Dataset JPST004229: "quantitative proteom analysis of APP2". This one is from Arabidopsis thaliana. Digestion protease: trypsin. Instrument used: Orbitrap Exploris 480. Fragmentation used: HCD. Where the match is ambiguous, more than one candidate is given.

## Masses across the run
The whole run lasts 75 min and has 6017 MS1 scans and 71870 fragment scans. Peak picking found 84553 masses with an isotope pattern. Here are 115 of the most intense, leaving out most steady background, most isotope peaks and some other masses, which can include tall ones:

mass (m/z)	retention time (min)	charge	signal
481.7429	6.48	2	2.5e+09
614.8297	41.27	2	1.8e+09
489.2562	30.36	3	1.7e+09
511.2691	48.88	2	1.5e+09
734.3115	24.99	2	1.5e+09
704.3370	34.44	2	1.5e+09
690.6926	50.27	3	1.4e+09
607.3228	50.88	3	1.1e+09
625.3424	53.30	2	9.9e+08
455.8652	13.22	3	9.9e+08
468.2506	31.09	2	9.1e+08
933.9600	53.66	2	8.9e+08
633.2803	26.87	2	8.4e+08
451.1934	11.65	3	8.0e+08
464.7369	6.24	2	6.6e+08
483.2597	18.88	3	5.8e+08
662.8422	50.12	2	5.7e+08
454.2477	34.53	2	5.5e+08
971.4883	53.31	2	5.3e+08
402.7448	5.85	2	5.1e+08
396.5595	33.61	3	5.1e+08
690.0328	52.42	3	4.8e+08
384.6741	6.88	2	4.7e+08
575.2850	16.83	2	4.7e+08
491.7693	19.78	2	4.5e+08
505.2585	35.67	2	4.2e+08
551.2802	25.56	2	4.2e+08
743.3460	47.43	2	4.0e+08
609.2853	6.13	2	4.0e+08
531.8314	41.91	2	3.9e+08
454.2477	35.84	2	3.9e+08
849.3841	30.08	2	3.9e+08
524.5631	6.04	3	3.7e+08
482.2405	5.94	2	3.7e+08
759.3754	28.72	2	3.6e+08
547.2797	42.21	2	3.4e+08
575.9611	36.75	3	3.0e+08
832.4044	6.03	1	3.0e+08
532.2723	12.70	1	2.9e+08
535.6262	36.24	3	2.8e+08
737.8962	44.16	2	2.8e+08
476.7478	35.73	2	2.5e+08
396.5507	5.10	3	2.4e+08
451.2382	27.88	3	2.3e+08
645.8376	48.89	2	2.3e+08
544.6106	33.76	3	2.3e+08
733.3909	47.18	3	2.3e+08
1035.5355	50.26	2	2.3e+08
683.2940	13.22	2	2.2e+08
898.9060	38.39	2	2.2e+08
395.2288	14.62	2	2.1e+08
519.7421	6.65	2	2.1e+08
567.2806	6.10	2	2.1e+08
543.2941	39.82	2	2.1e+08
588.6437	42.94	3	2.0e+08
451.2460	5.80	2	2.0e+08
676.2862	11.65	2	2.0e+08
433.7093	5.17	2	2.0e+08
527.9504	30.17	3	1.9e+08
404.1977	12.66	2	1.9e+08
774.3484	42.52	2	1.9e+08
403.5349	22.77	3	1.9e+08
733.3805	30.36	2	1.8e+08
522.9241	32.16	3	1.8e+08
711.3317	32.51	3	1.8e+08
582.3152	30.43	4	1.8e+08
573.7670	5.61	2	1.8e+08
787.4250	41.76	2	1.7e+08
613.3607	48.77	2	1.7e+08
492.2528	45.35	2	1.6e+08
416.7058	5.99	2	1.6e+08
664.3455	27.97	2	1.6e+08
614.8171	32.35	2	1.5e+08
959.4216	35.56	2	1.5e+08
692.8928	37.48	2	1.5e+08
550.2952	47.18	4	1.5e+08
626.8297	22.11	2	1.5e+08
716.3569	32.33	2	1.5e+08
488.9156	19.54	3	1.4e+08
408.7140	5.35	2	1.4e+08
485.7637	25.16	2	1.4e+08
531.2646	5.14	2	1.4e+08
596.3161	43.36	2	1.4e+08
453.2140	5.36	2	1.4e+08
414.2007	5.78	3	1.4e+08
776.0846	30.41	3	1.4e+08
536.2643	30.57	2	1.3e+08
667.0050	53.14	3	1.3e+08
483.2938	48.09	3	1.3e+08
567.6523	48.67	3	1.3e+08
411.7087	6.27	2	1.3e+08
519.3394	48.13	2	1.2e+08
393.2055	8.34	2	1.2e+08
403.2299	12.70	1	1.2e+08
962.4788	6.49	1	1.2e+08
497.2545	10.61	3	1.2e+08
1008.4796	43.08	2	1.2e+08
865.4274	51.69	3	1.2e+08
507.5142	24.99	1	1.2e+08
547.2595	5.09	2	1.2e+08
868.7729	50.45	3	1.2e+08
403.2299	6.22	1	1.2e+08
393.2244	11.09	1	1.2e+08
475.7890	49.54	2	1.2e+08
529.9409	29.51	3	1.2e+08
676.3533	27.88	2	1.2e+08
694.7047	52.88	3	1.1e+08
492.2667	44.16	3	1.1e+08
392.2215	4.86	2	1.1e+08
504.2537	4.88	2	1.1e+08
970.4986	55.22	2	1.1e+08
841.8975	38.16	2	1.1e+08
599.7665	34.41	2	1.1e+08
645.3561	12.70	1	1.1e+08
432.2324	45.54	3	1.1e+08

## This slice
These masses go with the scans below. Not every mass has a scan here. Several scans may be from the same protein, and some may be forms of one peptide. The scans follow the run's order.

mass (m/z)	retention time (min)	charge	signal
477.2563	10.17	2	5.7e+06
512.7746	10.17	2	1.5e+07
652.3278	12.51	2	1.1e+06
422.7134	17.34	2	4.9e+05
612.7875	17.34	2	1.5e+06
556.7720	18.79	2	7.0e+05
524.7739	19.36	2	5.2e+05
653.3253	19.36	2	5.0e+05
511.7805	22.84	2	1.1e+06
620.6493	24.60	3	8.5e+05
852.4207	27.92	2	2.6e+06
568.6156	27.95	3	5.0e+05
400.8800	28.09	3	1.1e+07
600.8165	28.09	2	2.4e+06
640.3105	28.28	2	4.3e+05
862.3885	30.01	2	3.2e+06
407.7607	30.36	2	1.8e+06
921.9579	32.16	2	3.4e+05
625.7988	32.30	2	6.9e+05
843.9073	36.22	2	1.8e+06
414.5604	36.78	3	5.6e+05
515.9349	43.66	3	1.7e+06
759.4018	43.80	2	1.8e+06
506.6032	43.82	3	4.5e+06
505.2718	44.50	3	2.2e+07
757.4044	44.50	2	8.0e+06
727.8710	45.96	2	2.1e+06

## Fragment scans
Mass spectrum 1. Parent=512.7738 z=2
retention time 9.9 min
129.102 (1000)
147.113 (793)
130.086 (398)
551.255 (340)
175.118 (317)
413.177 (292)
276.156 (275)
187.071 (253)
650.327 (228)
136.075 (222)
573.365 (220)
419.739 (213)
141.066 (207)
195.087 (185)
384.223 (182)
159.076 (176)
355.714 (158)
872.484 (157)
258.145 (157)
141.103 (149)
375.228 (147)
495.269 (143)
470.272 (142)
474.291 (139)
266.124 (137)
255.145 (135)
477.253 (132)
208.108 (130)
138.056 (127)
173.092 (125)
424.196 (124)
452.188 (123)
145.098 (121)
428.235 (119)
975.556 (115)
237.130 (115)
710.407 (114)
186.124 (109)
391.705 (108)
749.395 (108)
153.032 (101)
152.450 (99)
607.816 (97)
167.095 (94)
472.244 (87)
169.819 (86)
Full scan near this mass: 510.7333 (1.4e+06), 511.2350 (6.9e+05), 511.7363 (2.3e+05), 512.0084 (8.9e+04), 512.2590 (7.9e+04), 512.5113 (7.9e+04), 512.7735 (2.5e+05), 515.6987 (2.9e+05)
Candidate: ADAGHVVVEK 99%
Fragment ions: 147.11 y1, 276.16 y2, 375.23 y3, 474.29 y4, 573.37 y5, 710.41 y6, 355.71 y6^2, 384.22 y7^2, 419.74 y8^2, 477.25 y9^2, 187.07 b2, 452.19 b5, 551.26 b6, 650.33 b7, 749.40 b8, 129.10 y1-H2O, 130.09 y1-NH3, 258.15 y2-H2O, 159.08 a2, 424.20 a5, 195.09 internal GH, 266.12 internal AGH

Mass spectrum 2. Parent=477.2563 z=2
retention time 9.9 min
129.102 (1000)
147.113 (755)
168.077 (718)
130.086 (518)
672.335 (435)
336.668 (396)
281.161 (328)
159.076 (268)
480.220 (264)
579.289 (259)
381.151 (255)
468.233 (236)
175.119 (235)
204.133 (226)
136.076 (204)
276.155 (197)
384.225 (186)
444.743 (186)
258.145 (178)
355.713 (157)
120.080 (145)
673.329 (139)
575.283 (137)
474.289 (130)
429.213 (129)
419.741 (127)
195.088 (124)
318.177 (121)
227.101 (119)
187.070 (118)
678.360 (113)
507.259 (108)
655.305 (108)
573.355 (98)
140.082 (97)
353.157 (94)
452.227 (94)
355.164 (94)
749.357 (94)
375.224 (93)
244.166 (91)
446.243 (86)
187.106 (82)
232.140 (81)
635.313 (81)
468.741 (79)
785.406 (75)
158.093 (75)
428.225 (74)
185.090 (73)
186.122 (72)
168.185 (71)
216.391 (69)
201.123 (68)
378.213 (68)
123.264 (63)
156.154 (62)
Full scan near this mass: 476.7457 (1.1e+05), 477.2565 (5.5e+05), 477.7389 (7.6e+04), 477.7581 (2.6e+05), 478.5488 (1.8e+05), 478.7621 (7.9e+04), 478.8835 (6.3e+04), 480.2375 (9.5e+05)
Compared with scan 1, the neutral mass is about 71.04 Da lighter. The two peak together, so the shorter may have broken off the longer in the ion source. Recurring here: that scan's y1, y2, y3, y4, y5, y6^2, y7^2 and y8^2. Shifted by that mass: that scan's b5 to 381.15 (b4 here), b6 to 480.22 (b5 here), b7 to 579.29 (b6 here), b8 to 678.36 (b7 here).
Candidate: DAGHVVVEK 99%
Fragment ions: 147.11 y1, 276.16 y2, 375.22 y3, 474.29 y4, 573.36 y5, 355.71 y6^2, 384.23 y7^2, 419.74 y8^2, 187.07 b2, 381.15 b4, 480.22 b5, 579.29 b6, 678.36 b7, 129.10 y1-H2O, 130.09 y1-NH3, 258.15 y2-H2O, 159.08 a2, 353.16 a4, 452.23 a5, 468.74 precursor-NH3^2

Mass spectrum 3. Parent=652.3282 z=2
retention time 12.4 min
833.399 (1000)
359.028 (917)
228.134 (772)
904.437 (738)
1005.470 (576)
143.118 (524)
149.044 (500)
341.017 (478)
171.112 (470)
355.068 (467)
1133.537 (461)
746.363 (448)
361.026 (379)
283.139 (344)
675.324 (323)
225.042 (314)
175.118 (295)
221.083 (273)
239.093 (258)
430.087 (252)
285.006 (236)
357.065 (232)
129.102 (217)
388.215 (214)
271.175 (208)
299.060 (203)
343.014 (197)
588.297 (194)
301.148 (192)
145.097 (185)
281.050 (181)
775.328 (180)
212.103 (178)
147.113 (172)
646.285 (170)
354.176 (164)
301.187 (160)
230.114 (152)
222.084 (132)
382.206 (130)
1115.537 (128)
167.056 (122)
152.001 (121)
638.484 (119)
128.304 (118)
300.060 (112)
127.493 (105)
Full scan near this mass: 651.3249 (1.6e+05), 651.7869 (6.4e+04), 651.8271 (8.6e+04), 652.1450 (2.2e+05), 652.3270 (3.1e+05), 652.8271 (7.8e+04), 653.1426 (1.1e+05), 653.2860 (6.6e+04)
Candidate: VAGATASASAESGPK 99%
Fragment ions: 147.11 y1, 301.19 y3, 388.22 y4, 588.30 y6, 675.32 y7, 746.36 y8, 833.40 y9, 904.44 y10, 1005.47 y11, 1133.54 y13, 171.11 b2, 228.13 b3, 129.10 y1-H2O, 1115.54 y13-H2O, 382.21 b5-H2O, 143.12 a2, 212.10 internal GAT-H2O, 230.11 internal GAT, 301.15 internal AGAT

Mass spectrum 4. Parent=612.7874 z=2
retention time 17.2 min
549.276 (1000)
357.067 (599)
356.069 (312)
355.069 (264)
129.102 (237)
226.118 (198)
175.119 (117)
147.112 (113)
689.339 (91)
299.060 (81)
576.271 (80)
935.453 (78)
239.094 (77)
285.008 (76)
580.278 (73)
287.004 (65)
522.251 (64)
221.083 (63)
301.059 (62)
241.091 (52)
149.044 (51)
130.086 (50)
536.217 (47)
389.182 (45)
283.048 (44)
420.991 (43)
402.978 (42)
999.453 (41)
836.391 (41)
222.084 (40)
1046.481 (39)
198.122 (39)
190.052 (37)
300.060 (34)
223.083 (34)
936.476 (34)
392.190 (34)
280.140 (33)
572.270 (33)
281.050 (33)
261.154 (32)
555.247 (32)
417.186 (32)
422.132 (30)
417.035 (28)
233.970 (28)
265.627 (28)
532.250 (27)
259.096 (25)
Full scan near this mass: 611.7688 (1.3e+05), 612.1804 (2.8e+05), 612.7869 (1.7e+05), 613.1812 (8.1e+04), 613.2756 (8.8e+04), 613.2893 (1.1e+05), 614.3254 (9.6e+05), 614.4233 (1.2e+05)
Candidate: PQYM(+15.99)IGSGNNK 99%
Fragment ions: 147.11 y1, 261.15 y2, 576.27 y6, 836.39 y8, 999.45 y9, 226.12 b2, 389.18 b3, 536.22 b4, 129.10 y1-H2O, 130.09 y1-NH3, 935.45 y9-CH4SO, 198.12 a2

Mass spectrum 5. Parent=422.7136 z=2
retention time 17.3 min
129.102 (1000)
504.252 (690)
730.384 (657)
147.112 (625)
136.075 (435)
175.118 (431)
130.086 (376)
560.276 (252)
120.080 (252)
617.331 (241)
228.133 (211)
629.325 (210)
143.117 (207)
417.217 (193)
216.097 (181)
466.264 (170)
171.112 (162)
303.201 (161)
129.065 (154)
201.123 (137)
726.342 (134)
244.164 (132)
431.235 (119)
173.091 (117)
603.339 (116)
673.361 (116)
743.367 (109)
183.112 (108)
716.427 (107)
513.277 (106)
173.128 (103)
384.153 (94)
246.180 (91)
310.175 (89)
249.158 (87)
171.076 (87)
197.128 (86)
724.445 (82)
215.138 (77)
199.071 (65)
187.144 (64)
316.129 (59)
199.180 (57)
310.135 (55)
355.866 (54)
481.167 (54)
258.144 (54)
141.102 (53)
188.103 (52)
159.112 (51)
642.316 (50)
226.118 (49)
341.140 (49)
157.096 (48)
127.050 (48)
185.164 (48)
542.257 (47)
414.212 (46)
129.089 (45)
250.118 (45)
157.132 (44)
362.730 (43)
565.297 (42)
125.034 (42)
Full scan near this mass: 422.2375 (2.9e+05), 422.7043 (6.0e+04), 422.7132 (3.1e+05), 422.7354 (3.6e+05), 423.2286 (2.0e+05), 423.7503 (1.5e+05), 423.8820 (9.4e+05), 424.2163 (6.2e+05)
Candidate: TNYYGVK 99%
Fragment ions: 147.11 y1, 246.18 y2, 303.20 y3, 466.26 y4, 629.33 y5, 743.37 y6, 216.10 b2, 129.10 y1-H2O, 130.09 y1-NH3, 726.34 y6-NH3, 199.07 b2-NH3, 188.10 a2, 384.15 internal YYG, 136.08 imm Y

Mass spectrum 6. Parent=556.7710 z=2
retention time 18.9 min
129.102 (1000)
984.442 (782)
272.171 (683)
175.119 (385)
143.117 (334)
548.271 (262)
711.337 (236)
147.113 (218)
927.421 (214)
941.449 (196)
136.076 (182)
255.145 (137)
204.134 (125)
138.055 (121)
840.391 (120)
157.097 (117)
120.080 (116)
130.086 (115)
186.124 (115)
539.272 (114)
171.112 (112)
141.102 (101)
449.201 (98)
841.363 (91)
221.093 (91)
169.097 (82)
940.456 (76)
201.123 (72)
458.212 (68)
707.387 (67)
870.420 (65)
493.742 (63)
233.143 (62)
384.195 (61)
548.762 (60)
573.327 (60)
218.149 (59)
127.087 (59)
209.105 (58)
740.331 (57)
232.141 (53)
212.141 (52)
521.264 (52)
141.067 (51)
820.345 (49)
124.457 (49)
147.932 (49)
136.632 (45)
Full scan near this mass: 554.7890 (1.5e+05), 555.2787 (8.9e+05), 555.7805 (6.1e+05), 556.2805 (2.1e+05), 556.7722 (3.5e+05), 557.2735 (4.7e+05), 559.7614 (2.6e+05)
Candidate: KGSEYFEPR 99%
Fragment ions: 175.12 y1, 272.17 y2, 711.34 y5, 840.39 y6, 927.42 y7, 984.44 y8, 186.12 b2, 841.36 b7, 169.10 b2-NH3, 255.15 b3-H2O, 384.20 b4-H2O, 120.08 imm F, 136.08 imm Y

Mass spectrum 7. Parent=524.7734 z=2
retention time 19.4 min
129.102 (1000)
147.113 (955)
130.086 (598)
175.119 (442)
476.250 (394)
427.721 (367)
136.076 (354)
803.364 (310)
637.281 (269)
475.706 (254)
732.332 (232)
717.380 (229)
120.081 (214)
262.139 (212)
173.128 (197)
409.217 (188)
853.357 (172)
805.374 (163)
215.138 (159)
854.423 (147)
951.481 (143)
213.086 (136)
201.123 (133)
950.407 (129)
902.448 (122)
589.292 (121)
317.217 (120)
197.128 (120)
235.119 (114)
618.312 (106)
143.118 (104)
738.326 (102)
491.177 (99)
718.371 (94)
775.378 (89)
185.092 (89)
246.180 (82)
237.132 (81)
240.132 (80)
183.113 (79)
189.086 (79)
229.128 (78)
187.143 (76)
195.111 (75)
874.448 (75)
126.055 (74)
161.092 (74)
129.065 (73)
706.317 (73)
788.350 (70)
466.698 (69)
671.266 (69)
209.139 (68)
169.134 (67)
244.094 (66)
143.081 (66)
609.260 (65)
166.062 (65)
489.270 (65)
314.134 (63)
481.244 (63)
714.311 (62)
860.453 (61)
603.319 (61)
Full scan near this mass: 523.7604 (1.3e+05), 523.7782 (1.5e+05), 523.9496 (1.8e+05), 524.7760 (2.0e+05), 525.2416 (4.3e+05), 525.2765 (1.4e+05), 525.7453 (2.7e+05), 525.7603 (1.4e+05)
Candidate: PPHVEGDAVK 99%
Fragment ions: 147.11 y1, 246.18 y2, 317.22 y3, 489.27 y5, 618.31 y6, 717.38 y7, 854.42 y8, 427.72 y8^2, 951.48 y9, 476.25 y9^2, 195.11 b2, 732.33 b7, 803.36 b8, 902.45 b9, 129.10 y1-H2O, 130.09 y1-NH3, 714.31 b7-H2O, 244.09 internal GDA

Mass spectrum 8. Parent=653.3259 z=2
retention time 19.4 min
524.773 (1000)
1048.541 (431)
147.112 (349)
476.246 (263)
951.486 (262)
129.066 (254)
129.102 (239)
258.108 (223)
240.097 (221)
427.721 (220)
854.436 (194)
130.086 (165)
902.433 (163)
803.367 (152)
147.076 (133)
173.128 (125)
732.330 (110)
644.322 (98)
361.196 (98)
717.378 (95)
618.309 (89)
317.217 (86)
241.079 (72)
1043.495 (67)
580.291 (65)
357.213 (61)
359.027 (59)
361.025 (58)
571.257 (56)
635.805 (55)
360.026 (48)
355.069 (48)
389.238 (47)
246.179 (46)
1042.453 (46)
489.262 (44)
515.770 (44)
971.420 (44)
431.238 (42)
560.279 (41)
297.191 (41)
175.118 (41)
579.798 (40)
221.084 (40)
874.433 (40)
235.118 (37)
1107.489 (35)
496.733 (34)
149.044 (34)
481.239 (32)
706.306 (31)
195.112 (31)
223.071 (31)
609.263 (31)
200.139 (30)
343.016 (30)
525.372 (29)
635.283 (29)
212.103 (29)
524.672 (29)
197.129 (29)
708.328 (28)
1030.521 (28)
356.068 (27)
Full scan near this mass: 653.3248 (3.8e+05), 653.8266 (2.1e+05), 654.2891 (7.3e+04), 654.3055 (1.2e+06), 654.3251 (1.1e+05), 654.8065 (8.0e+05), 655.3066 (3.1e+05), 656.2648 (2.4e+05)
Compared with scan 7, the neutral mass is about 257.11 Da heavier. The two peak together, so the shorter may have broken off the longer in the ion source. The peaks in common include scan 7's y3, y5, y6, y7, y8, y8^2, y9 and y9^2.
Candidate: EQPPHVEGDAVK 99%
Fragment ions: 147.11 y1, 246.18 y2, 317.22 y3, 489.26 y5, 618.31 y6, 717.38 y7, 854.44 y8, 427.72 y8^2, 951.49 y9, 476.25 y9^2, 1048.54 y10, 524.77 y10^2, 258.11 b2, 129.10 y1-H2O, 130.09 y1-NH3, 1030.52 y10-H2O, 515.77 y10-H2O^2, 579.80 y11-H2O^2, 580.29 y11-NH3^2, 240.10 b2-H2O, 241.08 b2-NH3, 571.26 b5-H2O, 971.42 b9-H2O, 1042.45 b10-H2O, 644.32 precursor-H2O^2, 195.11 internal PP, 235.12 internal PH, 431.24 internal PPHV, 560.28 internal PPHVE

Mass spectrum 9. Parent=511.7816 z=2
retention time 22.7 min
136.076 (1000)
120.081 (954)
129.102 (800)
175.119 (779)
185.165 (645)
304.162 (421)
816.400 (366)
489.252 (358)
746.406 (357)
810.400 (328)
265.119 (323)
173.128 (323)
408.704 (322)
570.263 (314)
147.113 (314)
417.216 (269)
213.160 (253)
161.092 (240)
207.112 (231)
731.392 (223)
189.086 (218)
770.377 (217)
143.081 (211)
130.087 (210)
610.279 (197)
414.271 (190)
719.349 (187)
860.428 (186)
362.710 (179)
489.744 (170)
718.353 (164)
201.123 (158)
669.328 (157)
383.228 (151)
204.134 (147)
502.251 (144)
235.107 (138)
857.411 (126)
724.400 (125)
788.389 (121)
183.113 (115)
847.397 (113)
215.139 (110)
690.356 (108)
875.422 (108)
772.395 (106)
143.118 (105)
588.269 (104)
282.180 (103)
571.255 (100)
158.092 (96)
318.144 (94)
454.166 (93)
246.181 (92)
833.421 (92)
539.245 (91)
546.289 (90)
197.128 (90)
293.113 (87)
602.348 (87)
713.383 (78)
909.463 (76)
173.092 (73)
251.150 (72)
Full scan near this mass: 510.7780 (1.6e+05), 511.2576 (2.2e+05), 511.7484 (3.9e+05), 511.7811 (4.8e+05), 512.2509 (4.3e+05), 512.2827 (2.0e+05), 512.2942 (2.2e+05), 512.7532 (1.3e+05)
Candidate: IVSIASTM(+15.99)GK 99%
Fragment ions: 147.11 y1, 204.13 y2, 539.25 y5, 610.28 y6, 810.40 y8, 909.46 y9, 213.16 b2, 129.10 y1-H2O, 130.09 y1-NH3, 546.29 y6-CH4SO, 746.41 y8-CH4SO, 282.18 b3-H2O, 185.17 a2

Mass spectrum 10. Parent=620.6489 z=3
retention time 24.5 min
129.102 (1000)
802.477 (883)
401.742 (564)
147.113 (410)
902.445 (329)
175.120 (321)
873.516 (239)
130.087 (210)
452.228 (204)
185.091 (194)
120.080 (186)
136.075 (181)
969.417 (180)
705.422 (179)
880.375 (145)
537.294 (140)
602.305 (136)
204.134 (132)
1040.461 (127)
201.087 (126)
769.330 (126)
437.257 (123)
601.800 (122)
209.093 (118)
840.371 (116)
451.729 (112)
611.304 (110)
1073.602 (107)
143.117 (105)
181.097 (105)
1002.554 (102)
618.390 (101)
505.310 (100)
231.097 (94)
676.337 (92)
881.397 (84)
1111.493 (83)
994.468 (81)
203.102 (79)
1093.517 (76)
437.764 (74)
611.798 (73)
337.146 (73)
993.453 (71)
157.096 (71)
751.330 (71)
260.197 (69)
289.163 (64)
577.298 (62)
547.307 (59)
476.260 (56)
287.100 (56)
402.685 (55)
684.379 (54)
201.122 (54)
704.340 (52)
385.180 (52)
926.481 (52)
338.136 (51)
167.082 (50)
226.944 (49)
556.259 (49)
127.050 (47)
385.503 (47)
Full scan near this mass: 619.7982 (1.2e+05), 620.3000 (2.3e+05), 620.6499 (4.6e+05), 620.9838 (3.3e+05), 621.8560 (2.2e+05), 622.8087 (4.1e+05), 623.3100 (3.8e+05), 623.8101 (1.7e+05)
Candidate: QPETTTEAEAPSLTTKR 99%
Fragment ions: 175.12 y1, 505.31 y4, 618.39 y5, 705.42 y6, 802.48 y7, 401.74 y7^2, 873.52 y8, 437.26 y8^2, 1002.55 y9, 1073.60 y10, 537.29 y10^2, 209.09 b2-NH3, 337.15 b3-H2O, 338.14 b3-NH3, 769.33 b7-H2O, 840.37 b8-H2O, 969.42 b9-H2O, 1040.46 b10-H2O

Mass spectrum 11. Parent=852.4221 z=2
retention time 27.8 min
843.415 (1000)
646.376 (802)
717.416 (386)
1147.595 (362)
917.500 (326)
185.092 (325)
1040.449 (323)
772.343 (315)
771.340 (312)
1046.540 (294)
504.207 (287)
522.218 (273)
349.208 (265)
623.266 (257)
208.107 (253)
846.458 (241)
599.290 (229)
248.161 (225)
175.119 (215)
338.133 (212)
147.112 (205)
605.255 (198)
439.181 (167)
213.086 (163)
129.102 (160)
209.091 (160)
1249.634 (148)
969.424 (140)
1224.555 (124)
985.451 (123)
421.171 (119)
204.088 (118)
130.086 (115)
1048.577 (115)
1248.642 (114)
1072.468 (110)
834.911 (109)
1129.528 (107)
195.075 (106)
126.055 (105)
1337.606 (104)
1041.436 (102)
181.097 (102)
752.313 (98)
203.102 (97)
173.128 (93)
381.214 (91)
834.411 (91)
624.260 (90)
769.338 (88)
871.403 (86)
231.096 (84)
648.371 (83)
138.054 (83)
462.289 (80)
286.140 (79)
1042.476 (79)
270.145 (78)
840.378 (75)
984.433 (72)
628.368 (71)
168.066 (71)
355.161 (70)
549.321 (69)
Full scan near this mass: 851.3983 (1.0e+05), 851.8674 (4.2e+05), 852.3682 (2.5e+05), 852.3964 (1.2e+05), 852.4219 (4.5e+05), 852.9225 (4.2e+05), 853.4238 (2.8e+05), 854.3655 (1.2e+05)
Relative to scan 10, this peptide measures about 156.10 Da lighter. Shifted by that mass: scan 10's y4 to 349.21 (y3 here), y5 to 462.29 (y4 here), y6 to 549.32 (y5 here), y7 to 646.38 (y6 here), y8 to 717.42 (y7 here).
Candidate: QPETTTEAEAPSLTTK 99%
Fragment ions: 147.11 y1, 248.16 y2, 349.21 y3, 462.29 y4, 549.32 y5, 646.38 y6, 717.42 y7, 846.46 y8, 917.50 y9, 1046.54 y10, 1147.60 y11, 1248.64 y12, 355.16 b3, 129.10 y1-H2O, 130.09 y1-NH3, 628.37 y6-H2O, 208.11 b2-H2O, 209.09 b2-NH3, 338.13 b3-NH3, 439.18 b4-NH3, 769.34 b7-H2O, 840.38 b8-H2O, 969.42 b9-H2O, 1040.45 b10-H2O, 1041.44 b10-NH3, 1224.56 b12-H2O, 1337.61 b13-H2O, 843.42 precursor-H2O^2, 185.09 internal PS, 203.10 internal TT, 213.09 internal ET-H2O, 231.10 internal ET

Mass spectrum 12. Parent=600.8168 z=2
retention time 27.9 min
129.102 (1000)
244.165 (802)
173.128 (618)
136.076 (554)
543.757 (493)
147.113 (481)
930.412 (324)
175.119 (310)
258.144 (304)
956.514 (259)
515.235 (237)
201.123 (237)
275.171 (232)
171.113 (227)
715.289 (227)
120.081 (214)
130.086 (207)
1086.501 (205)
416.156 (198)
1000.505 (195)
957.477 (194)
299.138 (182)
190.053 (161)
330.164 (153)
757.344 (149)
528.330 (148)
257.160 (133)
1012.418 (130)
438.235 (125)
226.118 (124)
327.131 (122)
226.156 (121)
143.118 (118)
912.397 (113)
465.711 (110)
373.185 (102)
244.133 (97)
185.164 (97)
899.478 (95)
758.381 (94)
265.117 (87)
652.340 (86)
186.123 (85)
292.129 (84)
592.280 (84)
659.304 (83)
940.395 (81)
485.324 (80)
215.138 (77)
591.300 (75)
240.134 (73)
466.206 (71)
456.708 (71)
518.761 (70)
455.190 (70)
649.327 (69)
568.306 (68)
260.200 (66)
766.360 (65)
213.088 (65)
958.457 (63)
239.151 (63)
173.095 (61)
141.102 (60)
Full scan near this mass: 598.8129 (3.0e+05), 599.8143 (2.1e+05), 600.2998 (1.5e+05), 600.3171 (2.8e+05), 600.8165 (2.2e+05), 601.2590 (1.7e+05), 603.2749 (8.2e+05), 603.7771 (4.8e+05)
Candidate: TVEIVHYDPK 99%
Fragment ions: 147.11 y1, 244.17 y2, 758.38 y6, 1000.51 y8, 201.12 b2, 330.16 b3, 129.10 y1-H2O, 130.09 y1-NH3, 226.16 y2-H2O, 518.76 b9-H2O^2, 173.13 a2, 416.16 internal HYD, 136.08 imm Y

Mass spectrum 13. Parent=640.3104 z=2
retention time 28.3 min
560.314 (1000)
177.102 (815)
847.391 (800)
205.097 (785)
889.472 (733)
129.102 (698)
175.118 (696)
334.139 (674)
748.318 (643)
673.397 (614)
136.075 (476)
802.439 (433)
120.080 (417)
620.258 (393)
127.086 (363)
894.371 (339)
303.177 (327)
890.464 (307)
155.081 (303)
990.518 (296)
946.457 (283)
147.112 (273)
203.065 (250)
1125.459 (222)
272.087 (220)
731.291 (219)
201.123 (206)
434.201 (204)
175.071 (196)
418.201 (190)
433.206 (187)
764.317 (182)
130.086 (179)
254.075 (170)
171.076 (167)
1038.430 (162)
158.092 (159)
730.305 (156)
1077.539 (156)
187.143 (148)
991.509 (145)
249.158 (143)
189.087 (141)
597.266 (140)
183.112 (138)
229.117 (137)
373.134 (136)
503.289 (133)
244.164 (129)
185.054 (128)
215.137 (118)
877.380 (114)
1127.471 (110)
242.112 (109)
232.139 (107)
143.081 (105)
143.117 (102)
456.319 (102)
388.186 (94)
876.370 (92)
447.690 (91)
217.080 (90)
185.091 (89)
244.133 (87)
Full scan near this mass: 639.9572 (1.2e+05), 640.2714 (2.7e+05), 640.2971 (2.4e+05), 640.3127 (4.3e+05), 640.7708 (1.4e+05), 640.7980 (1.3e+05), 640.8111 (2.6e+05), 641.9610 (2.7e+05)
Candidate: DSSTSELGSAGLR 99%
Fragment ions: 175.12 y1, 503.29 y5, 560.31 y6, 673.40 y7, 802.44 y8, 889.47 y9, 990.52 y10, 1077.54 y11, 203.07 b2, 158.09 y1-NH3, 185.05 b2-H2O, 272.09 b3-H2O, 373.13 b4-H2O, 175.07 a2
Further peaks fit a co-eluting peptide: GFEVVQSDDAGR [z=2] - 205.10 b2, 232.14 y2, 303.18 y3, 334.14 b3, 418.20 y4, 433.21 b4, 620.26 y6, 748.32 y7, 847.39 y8, 946.46 y9

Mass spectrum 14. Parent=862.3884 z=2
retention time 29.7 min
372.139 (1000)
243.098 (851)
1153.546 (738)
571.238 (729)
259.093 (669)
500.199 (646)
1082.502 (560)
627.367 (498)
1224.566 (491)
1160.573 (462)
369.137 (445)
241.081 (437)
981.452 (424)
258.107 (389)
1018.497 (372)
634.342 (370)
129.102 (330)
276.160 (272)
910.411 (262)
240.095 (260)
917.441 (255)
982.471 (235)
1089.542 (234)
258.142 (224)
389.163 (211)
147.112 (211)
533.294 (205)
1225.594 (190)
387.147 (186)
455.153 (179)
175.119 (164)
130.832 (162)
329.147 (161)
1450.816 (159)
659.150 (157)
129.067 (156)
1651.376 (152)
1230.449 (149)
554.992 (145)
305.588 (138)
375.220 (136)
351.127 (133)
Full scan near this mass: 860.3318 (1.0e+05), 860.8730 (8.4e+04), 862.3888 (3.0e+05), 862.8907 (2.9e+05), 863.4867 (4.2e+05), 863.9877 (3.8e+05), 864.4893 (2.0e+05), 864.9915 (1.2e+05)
Candidate: (+42.01)-AEEQAATAM(+15.99)ETSAVEK 99%
Fragment ions: 147.11 y1, 276.16 y2, 375.22 y3, 533.29 y5, 634.34 y6, 910.41 y8, 981.45 y9, 1082.50 y10, 1153.55 y11, 1224.57 y12, 243.10 b2, 372.14 b3, 500.20 b4, 571.24 b5, 129.10 y1-H2O, 258.14 y2-H2O, 1089.54 y11-CH4SO, 1160.57 y12-CH4SO, 241.08 internal EE-H2O, 258.11 internal EQ, 259.09 internal EE, 329.15 internal EQA, 389.16 internal ETSA

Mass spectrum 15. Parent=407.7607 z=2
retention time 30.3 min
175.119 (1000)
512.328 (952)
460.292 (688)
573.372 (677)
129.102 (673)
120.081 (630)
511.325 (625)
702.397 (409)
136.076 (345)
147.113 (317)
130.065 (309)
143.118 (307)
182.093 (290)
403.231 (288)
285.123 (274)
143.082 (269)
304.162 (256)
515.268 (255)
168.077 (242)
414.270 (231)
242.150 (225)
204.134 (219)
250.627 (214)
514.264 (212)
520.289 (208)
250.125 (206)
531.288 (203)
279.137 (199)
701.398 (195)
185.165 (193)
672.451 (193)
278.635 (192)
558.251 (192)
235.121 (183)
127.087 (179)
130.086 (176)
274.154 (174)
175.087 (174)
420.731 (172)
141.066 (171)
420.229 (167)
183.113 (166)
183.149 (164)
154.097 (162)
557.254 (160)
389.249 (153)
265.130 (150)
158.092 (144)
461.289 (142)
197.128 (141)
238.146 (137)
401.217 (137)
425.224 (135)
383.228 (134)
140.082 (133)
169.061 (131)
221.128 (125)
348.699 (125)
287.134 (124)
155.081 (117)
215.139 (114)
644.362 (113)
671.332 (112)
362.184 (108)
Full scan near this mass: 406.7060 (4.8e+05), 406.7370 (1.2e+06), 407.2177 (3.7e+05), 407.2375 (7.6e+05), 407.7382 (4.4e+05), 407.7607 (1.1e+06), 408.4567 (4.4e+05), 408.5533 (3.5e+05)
Candidate: AAVIALTR 98%
Fragment ions: 175.12 y1, 389.25 y3, 460.29 y4, 573.37 y5, 143.08 b2, 242.15 b3, 158.09 y1-NH3

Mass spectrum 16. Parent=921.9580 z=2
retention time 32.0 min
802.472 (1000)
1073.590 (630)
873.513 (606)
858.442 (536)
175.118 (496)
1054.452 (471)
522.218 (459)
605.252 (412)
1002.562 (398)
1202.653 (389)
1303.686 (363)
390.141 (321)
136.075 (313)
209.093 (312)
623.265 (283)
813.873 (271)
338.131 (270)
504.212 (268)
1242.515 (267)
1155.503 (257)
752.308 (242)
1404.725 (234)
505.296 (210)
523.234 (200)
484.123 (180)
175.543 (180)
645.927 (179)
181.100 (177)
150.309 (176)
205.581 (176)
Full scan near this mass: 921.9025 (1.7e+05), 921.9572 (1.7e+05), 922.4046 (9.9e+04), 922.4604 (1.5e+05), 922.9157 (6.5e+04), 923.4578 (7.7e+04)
Compared with scan 10, this peptide measures about 17.02 Da lighter. The peaks in common include that scan's y1, y7, y8, y9 and y10.
Candidate: (-17.03)-QPETTTEAEAPSLTTKR 99%
Fragment ions: 175.12 y1, 802.47 y7, 873.51 y8, 1002.56 y9, 1073.59 y10, 1202.65 y11, 1303.69 y12, 1404.73 y13, 209.09 b2, 338.13 b3, 522.22 b5-H2O, 623.27 b6-H2O, 752.31 b7-H2O, 181.10 a2

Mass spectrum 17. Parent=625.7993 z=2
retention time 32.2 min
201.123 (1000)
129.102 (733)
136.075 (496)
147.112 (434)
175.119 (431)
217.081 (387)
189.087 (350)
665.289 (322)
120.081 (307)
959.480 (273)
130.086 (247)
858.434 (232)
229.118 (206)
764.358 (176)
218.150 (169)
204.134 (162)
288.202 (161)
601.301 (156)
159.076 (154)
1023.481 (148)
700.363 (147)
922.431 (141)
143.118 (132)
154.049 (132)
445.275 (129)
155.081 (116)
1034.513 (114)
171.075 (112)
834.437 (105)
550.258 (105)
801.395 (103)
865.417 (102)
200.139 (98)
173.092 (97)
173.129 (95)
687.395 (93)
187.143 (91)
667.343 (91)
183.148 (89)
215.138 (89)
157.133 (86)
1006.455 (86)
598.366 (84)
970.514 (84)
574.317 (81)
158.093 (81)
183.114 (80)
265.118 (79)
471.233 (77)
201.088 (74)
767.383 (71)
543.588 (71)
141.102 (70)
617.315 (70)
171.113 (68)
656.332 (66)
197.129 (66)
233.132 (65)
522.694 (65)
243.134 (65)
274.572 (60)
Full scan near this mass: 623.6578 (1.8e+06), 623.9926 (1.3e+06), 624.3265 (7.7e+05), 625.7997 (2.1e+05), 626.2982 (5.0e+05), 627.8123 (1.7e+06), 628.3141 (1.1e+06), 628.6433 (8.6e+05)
Candidate: SEAEM(+15.99)LENIAK 99%
Fragment ions: 147.11 y1, 218.15 y2, 445.28 y4, 574.32 y5, 687.40 y6, 834.44 y7, 1034.51 y9, 217.08 b2, 129.10 y1-H2O, 130.09 y1-NH3, 200.14 y2-H2O, 201.12 y2-NH3, 970.51 y9-CH4SO, 189.09 a2

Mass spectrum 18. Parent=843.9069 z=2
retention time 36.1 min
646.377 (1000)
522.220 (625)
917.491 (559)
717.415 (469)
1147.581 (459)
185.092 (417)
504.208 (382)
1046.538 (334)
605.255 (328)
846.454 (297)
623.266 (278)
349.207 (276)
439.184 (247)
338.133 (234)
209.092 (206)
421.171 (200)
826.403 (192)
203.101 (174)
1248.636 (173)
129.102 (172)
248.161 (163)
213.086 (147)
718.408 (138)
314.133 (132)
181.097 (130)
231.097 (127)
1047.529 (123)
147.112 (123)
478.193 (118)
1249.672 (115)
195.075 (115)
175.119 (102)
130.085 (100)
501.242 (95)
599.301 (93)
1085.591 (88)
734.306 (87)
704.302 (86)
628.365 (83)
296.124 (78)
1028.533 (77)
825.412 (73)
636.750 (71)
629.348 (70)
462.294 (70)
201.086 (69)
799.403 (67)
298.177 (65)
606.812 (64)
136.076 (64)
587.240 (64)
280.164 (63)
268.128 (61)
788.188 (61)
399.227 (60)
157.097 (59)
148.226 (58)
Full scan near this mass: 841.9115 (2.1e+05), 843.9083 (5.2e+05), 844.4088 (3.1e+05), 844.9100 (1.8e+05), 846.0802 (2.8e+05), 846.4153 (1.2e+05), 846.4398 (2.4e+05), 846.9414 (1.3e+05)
Compared with scan 11, this peptide measures about 17.03 Da lighter. Shared peaks include that scan's y4, y6, y7, y8, y9, y10, y11 and y12. Shifted by that mass: that scan's b3 to 338.13.
Candidate: (-17.03)-QPETTTEAEAPSLTTK 99%
Fragment ions: 147.11 y1, 248.16 y2, 349.21 y3, 462.29 y4, 646.38 y6, 717.42 y7, 846.45 y8, 917.49 y9, 1046.54 y10, 1147.58 y11, 1248.64 y12, 209.09 b2, 338.13 b3, 439.18 b4, 129.10 y1-H2O, 130.09 y1-NH3, 628.37 y6-H2O, 629.35 y6-NH3, 1028.53 y10-H2O, 421.17 b4-H2O, 522.22 b5-H2O, 623.27 b6-H2O, 181.10 a2, 157.10 internal PS-CO, 185.09 internal PS, 201.09 internal EA, 203.10 internal TT, 213.09 internal ET-H2O, 231.10 internal ET, 280.16 internal PSL-H2O, 298.18 internal PSL

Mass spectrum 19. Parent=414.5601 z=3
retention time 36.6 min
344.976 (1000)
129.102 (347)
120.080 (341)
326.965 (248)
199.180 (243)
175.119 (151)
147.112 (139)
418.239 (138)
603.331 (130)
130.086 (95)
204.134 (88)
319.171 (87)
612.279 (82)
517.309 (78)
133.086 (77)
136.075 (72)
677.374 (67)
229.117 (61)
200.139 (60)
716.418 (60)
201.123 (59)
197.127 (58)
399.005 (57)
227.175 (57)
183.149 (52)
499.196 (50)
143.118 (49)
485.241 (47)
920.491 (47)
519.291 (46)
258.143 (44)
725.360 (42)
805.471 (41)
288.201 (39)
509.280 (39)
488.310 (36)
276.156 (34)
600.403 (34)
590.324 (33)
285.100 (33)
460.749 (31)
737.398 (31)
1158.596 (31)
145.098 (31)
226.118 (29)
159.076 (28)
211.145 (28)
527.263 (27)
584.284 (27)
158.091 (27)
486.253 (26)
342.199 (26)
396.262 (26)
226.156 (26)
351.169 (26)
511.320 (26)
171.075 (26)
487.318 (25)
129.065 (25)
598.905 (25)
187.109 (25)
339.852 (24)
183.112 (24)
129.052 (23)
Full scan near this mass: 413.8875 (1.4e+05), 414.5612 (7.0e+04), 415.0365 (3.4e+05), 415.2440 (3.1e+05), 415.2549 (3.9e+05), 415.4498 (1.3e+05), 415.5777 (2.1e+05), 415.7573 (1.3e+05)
Candidate: M(+15.99)HVDLLVVGSR 85%; alternatively something unlisted 15%
Fragment ions: 175.12 y1, 319.17 y3, 418.24 y4, 517.31 y5, 285.10 b2, 499.20 b4, 612.28 b5, 725.36 b6, 158.09 y1-NH3, 584.28 a5

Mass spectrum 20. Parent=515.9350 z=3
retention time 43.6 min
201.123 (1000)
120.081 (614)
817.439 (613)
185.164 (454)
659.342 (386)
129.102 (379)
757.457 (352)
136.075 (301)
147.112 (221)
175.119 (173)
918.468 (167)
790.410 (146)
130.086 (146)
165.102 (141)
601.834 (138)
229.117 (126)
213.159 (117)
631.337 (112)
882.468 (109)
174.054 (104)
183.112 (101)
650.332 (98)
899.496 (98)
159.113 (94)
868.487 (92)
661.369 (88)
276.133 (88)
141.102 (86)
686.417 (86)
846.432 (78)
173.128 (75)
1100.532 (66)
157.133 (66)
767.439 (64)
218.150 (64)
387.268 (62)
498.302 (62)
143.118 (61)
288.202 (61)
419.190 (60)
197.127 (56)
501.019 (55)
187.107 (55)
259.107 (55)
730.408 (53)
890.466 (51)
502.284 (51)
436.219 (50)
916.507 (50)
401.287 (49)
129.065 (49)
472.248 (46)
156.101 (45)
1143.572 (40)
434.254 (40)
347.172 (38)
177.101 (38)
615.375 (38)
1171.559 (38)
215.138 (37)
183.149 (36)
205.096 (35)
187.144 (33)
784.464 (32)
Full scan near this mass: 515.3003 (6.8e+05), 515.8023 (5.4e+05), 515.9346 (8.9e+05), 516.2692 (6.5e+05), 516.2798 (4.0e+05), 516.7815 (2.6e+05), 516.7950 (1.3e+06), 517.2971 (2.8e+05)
Candidate: DLDTVRPVVDW(+31.99)AK 90%
Fragment ions: 147.11 y1, 218.15 y2, 436.22 y3, 846.43 y7, 601.83 y10^2, 659.34 y11^2, 229.12 b2, 129.10 y1-H2O, 130.09 y1-NH3, 419.19 y3-NH3, 650.33 y11-H2O^2, 201.12 a2, 472.25 internal DTVR

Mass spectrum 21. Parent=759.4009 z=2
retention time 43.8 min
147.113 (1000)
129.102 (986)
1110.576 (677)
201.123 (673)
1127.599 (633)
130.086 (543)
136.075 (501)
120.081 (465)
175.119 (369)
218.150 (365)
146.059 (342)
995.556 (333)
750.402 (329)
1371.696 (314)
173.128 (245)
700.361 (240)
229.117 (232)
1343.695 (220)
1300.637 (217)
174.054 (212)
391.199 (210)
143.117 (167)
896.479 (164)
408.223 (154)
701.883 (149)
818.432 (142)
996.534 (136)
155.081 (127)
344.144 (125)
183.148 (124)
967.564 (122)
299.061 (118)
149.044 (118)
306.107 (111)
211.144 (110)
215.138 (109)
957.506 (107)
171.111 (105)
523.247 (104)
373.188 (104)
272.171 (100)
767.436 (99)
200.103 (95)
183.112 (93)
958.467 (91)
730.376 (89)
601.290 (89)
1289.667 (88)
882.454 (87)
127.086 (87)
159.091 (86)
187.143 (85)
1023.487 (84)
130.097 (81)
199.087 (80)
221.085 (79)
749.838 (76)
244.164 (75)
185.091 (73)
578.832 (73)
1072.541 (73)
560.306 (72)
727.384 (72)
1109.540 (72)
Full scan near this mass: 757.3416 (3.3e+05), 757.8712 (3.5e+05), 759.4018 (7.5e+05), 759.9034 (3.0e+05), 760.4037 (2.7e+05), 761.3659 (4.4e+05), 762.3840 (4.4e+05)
Against scan 20, this peptide measures about 28.00 Da lighter. The peaks in common include that scan's b2, y1 and y2. Moved by the same mass: scan 20's y3 to 408.22, y7 to 818.43.
Candidate: DLDTVRPVVDW(+3.99)AK 90%
Fragment ions: 147.11 y1, 218.15 y2, 408.22 y3, 523.25 y4, 818.43 y7, 1289.67 y11, 701.88 y12^2, 229.12 b2, 344.14 b3, 700.36 b6, 896.48 b8, 995.56 b9, 1110.58 b10, 1300.64 b11, 1371.70 b12, 129.10 y1-H2O, 130.09 y1-NH3, 391.20 y3-NH3, 957.51 y8-NH3, 578.83 y10-H2O^2, 201.12 a2, 1343.70 a12, 750.40 precursor-H2O^2, 306.11 internal DW(+3.99), 159.09 imm W

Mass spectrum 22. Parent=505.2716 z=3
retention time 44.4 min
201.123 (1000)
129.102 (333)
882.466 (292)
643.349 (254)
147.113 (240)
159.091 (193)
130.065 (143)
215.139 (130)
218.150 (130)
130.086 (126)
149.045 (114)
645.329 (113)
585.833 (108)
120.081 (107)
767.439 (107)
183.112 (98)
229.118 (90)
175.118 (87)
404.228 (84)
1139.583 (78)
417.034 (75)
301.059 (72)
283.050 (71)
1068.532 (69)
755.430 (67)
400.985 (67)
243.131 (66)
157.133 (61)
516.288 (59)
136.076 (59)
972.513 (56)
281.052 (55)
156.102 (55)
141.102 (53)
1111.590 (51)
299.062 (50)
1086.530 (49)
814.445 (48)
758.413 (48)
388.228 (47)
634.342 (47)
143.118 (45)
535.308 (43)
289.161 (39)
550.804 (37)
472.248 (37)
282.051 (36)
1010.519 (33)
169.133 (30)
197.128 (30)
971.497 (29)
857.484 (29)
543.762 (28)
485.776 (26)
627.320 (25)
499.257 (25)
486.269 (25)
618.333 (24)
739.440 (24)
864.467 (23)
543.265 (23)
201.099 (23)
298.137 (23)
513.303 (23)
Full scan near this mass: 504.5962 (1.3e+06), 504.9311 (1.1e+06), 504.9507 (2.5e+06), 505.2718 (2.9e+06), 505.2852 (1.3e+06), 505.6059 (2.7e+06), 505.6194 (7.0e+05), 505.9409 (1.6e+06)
Relative to scan 21, the neutral mass is about 3.99 Da lighter. The peaks in common include that scan's b2, y1 and y2. Moved by the same mass: scan 21's y3 to 404.23, y7 to 814.45.
Candidate: DLDTVRPVVDWAK 99%
Fragment ions: 147.11 y1, 218.15 y2, 404.23 y3, 814.45 y7, 485.78 y8^2, 535.31 y9^2, 585.83 y10^2, 643.35 y11^2, 229.12 b2, 129.10 y1-H2O, 130.09 y1-NH3, 634.34 y11-H2O^2, 201.12 a2, 169.13 internal PV-CO, 197.13 internal PV, 472.25 internal DTVR, 159.09 imm W
Further peaks fit a co-eluting peptide: LEGLKDVIEQVNR [z=3] - 175.12 y1, 289.16 y2, 388.23 y3, 516.29 y4, 645.33 y5, 755.43 b7, 758.41 y6, 857.48 y7, 972.51 y8

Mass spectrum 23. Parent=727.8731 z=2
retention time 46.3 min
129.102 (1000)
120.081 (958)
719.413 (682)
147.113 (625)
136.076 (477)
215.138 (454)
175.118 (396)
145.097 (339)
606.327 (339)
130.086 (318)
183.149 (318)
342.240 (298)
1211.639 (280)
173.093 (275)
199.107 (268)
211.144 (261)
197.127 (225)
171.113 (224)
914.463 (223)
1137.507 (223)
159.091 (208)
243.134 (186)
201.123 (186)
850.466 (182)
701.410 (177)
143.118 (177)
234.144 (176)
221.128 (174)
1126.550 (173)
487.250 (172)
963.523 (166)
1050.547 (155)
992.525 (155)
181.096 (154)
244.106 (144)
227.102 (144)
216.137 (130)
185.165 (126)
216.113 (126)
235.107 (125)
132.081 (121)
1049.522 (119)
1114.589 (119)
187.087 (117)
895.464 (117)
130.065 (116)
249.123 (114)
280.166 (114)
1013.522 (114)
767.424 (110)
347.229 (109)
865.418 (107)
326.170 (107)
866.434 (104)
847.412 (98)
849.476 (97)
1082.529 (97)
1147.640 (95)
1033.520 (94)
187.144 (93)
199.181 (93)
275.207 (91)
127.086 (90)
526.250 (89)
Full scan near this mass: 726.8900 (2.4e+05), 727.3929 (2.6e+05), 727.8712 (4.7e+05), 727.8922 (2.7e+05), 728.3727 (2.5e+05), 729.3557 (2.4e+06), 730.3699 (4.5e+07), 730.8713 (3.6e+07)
Candidate: GWPTVM(+15.99)SGYILSK 99%
Fragment ions: 147.11 y1, 234.14 y2, 347.23 y3, 767.42 y7, 914.46 y8, 1013.52 y9, 1114.59 y10, 1211.64 y11, 606.33 y11^2, 244.11 b2, 129.10 y1-H2O, 130.09 y1-NH3, 216.14 y2-H2O, 850.47 y8-CH4SO, 1147.64 y11-CH4SO, 216.11 a2, 136.08 imm Y, 159.09 imm W

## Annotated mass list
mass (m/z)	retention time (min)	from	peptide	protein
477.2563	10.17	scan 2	DAGHVVVEK	CSP41A
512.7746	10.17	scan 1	ADAGHVVVEK	CSP41A
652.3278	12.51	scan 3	VAGATASASAESGPK	At2g27730
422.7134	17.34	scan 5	TNYYGVK	T1N6.22
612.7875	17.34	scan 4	PQYM(+15.99)IGSGNNK	CSP41A
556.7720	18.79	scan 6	KGSEYFEPR	Bulb-type lectin domain-containing protein (A0A178U7R3)
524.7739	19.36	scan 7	PPHVEGDAVK	CSP41A
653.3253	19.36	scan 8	EQPPHVEGDAVK	CSP41A
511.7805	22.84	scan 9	IVSIASTM(+15.99)GK	T1N6.22
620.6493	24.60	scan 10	QPETTTEAEAPSLTTKR	AT3G11930 protein (B9DG73)
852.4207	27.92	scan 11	QPETTTEAEAPSLTTK	AT3G11930 protein (B9DG73)
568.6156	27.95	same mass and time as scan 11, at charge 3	QPETTTEAEAPSLTTK	AT3G11930 protein (B9DG73)
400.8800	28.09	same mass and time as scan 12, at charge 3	TVEIVHYDPK	CSP41A
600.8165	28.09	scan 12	TVEIVHYDPK	CSP41A
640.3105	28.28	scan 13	DSSTSELGSAGLR	Bulb-type lectin domain-containing protein (A0A178U7R3)
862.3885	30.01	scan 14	(+42.01)-AEEQAATAM(+15.99)ETSAVEK	AT3G11930 protein (B9DG73)
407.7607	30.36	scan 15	AAVIALTR	T1N6.22
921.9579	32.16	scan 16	(-17.03)-QPETTTEAEAPSLTTKR	AT3G11930 protein (B9DG73)
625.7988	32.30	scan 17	SEAEM(+15.99)LENIAK	RLM3
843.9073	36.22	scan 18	(-17.03)-QPETTTEAEAPSLTTK	AT3G11930 protein (B9DG73)
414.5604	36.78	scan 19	M(+15.99)HVDLLVVGSR	AT3G11930 protein (B9DG73)
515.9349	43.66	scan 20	DLDTVRPVVDW(+31.99)AK	CSP41A
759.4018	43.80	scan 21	DLDTVRPVVDW(+3.99)AK	CSP41A
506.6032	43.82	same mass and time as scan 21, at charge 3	DLDTVRPVVDW(+3.99)AK	CSP41A
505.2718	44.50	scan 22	DLDTVRPVVDWAK	CSP41A
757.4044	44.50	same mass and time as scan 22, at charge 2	DLDTVRPVVDWAK	CSP41A
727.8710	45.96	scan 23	GWPTVM(+15.99)SGYILSK	T1N6.22

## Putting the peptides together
- Scans 1, 2, 4, 7, 8, 12, 20, 21 and 22: 7 peptides of Chloroplast stem-loop binding protein of 41 kDa a, chloroplastic (CSP41A, Q9LYA9). These scans cover residues 168-180, 200-221, 235-245 and 322-331 of its 406 residues.
- Scans 5, 9, 15 and 23: 4 peptides of T1N6.22 protein (T1N6.22, Q9LQ75). These scans cover residues 165-171, 189-198 and 242-262 of its 325 residues.
- Scans 6 and 13: 2 peptides of Bulb-type lectin domain-containing protein (At5g18470, A0A178U7R3). These scans cover residues 61-73 and 330-338 of its 413 residues.
- Scans 10, 11, 14, 16, 18 and 19: 4 peptides of AT3G11930 protein (At3g11930, B9DG73). These scans cover residues 2-34 and 154-164 of its 226 residues.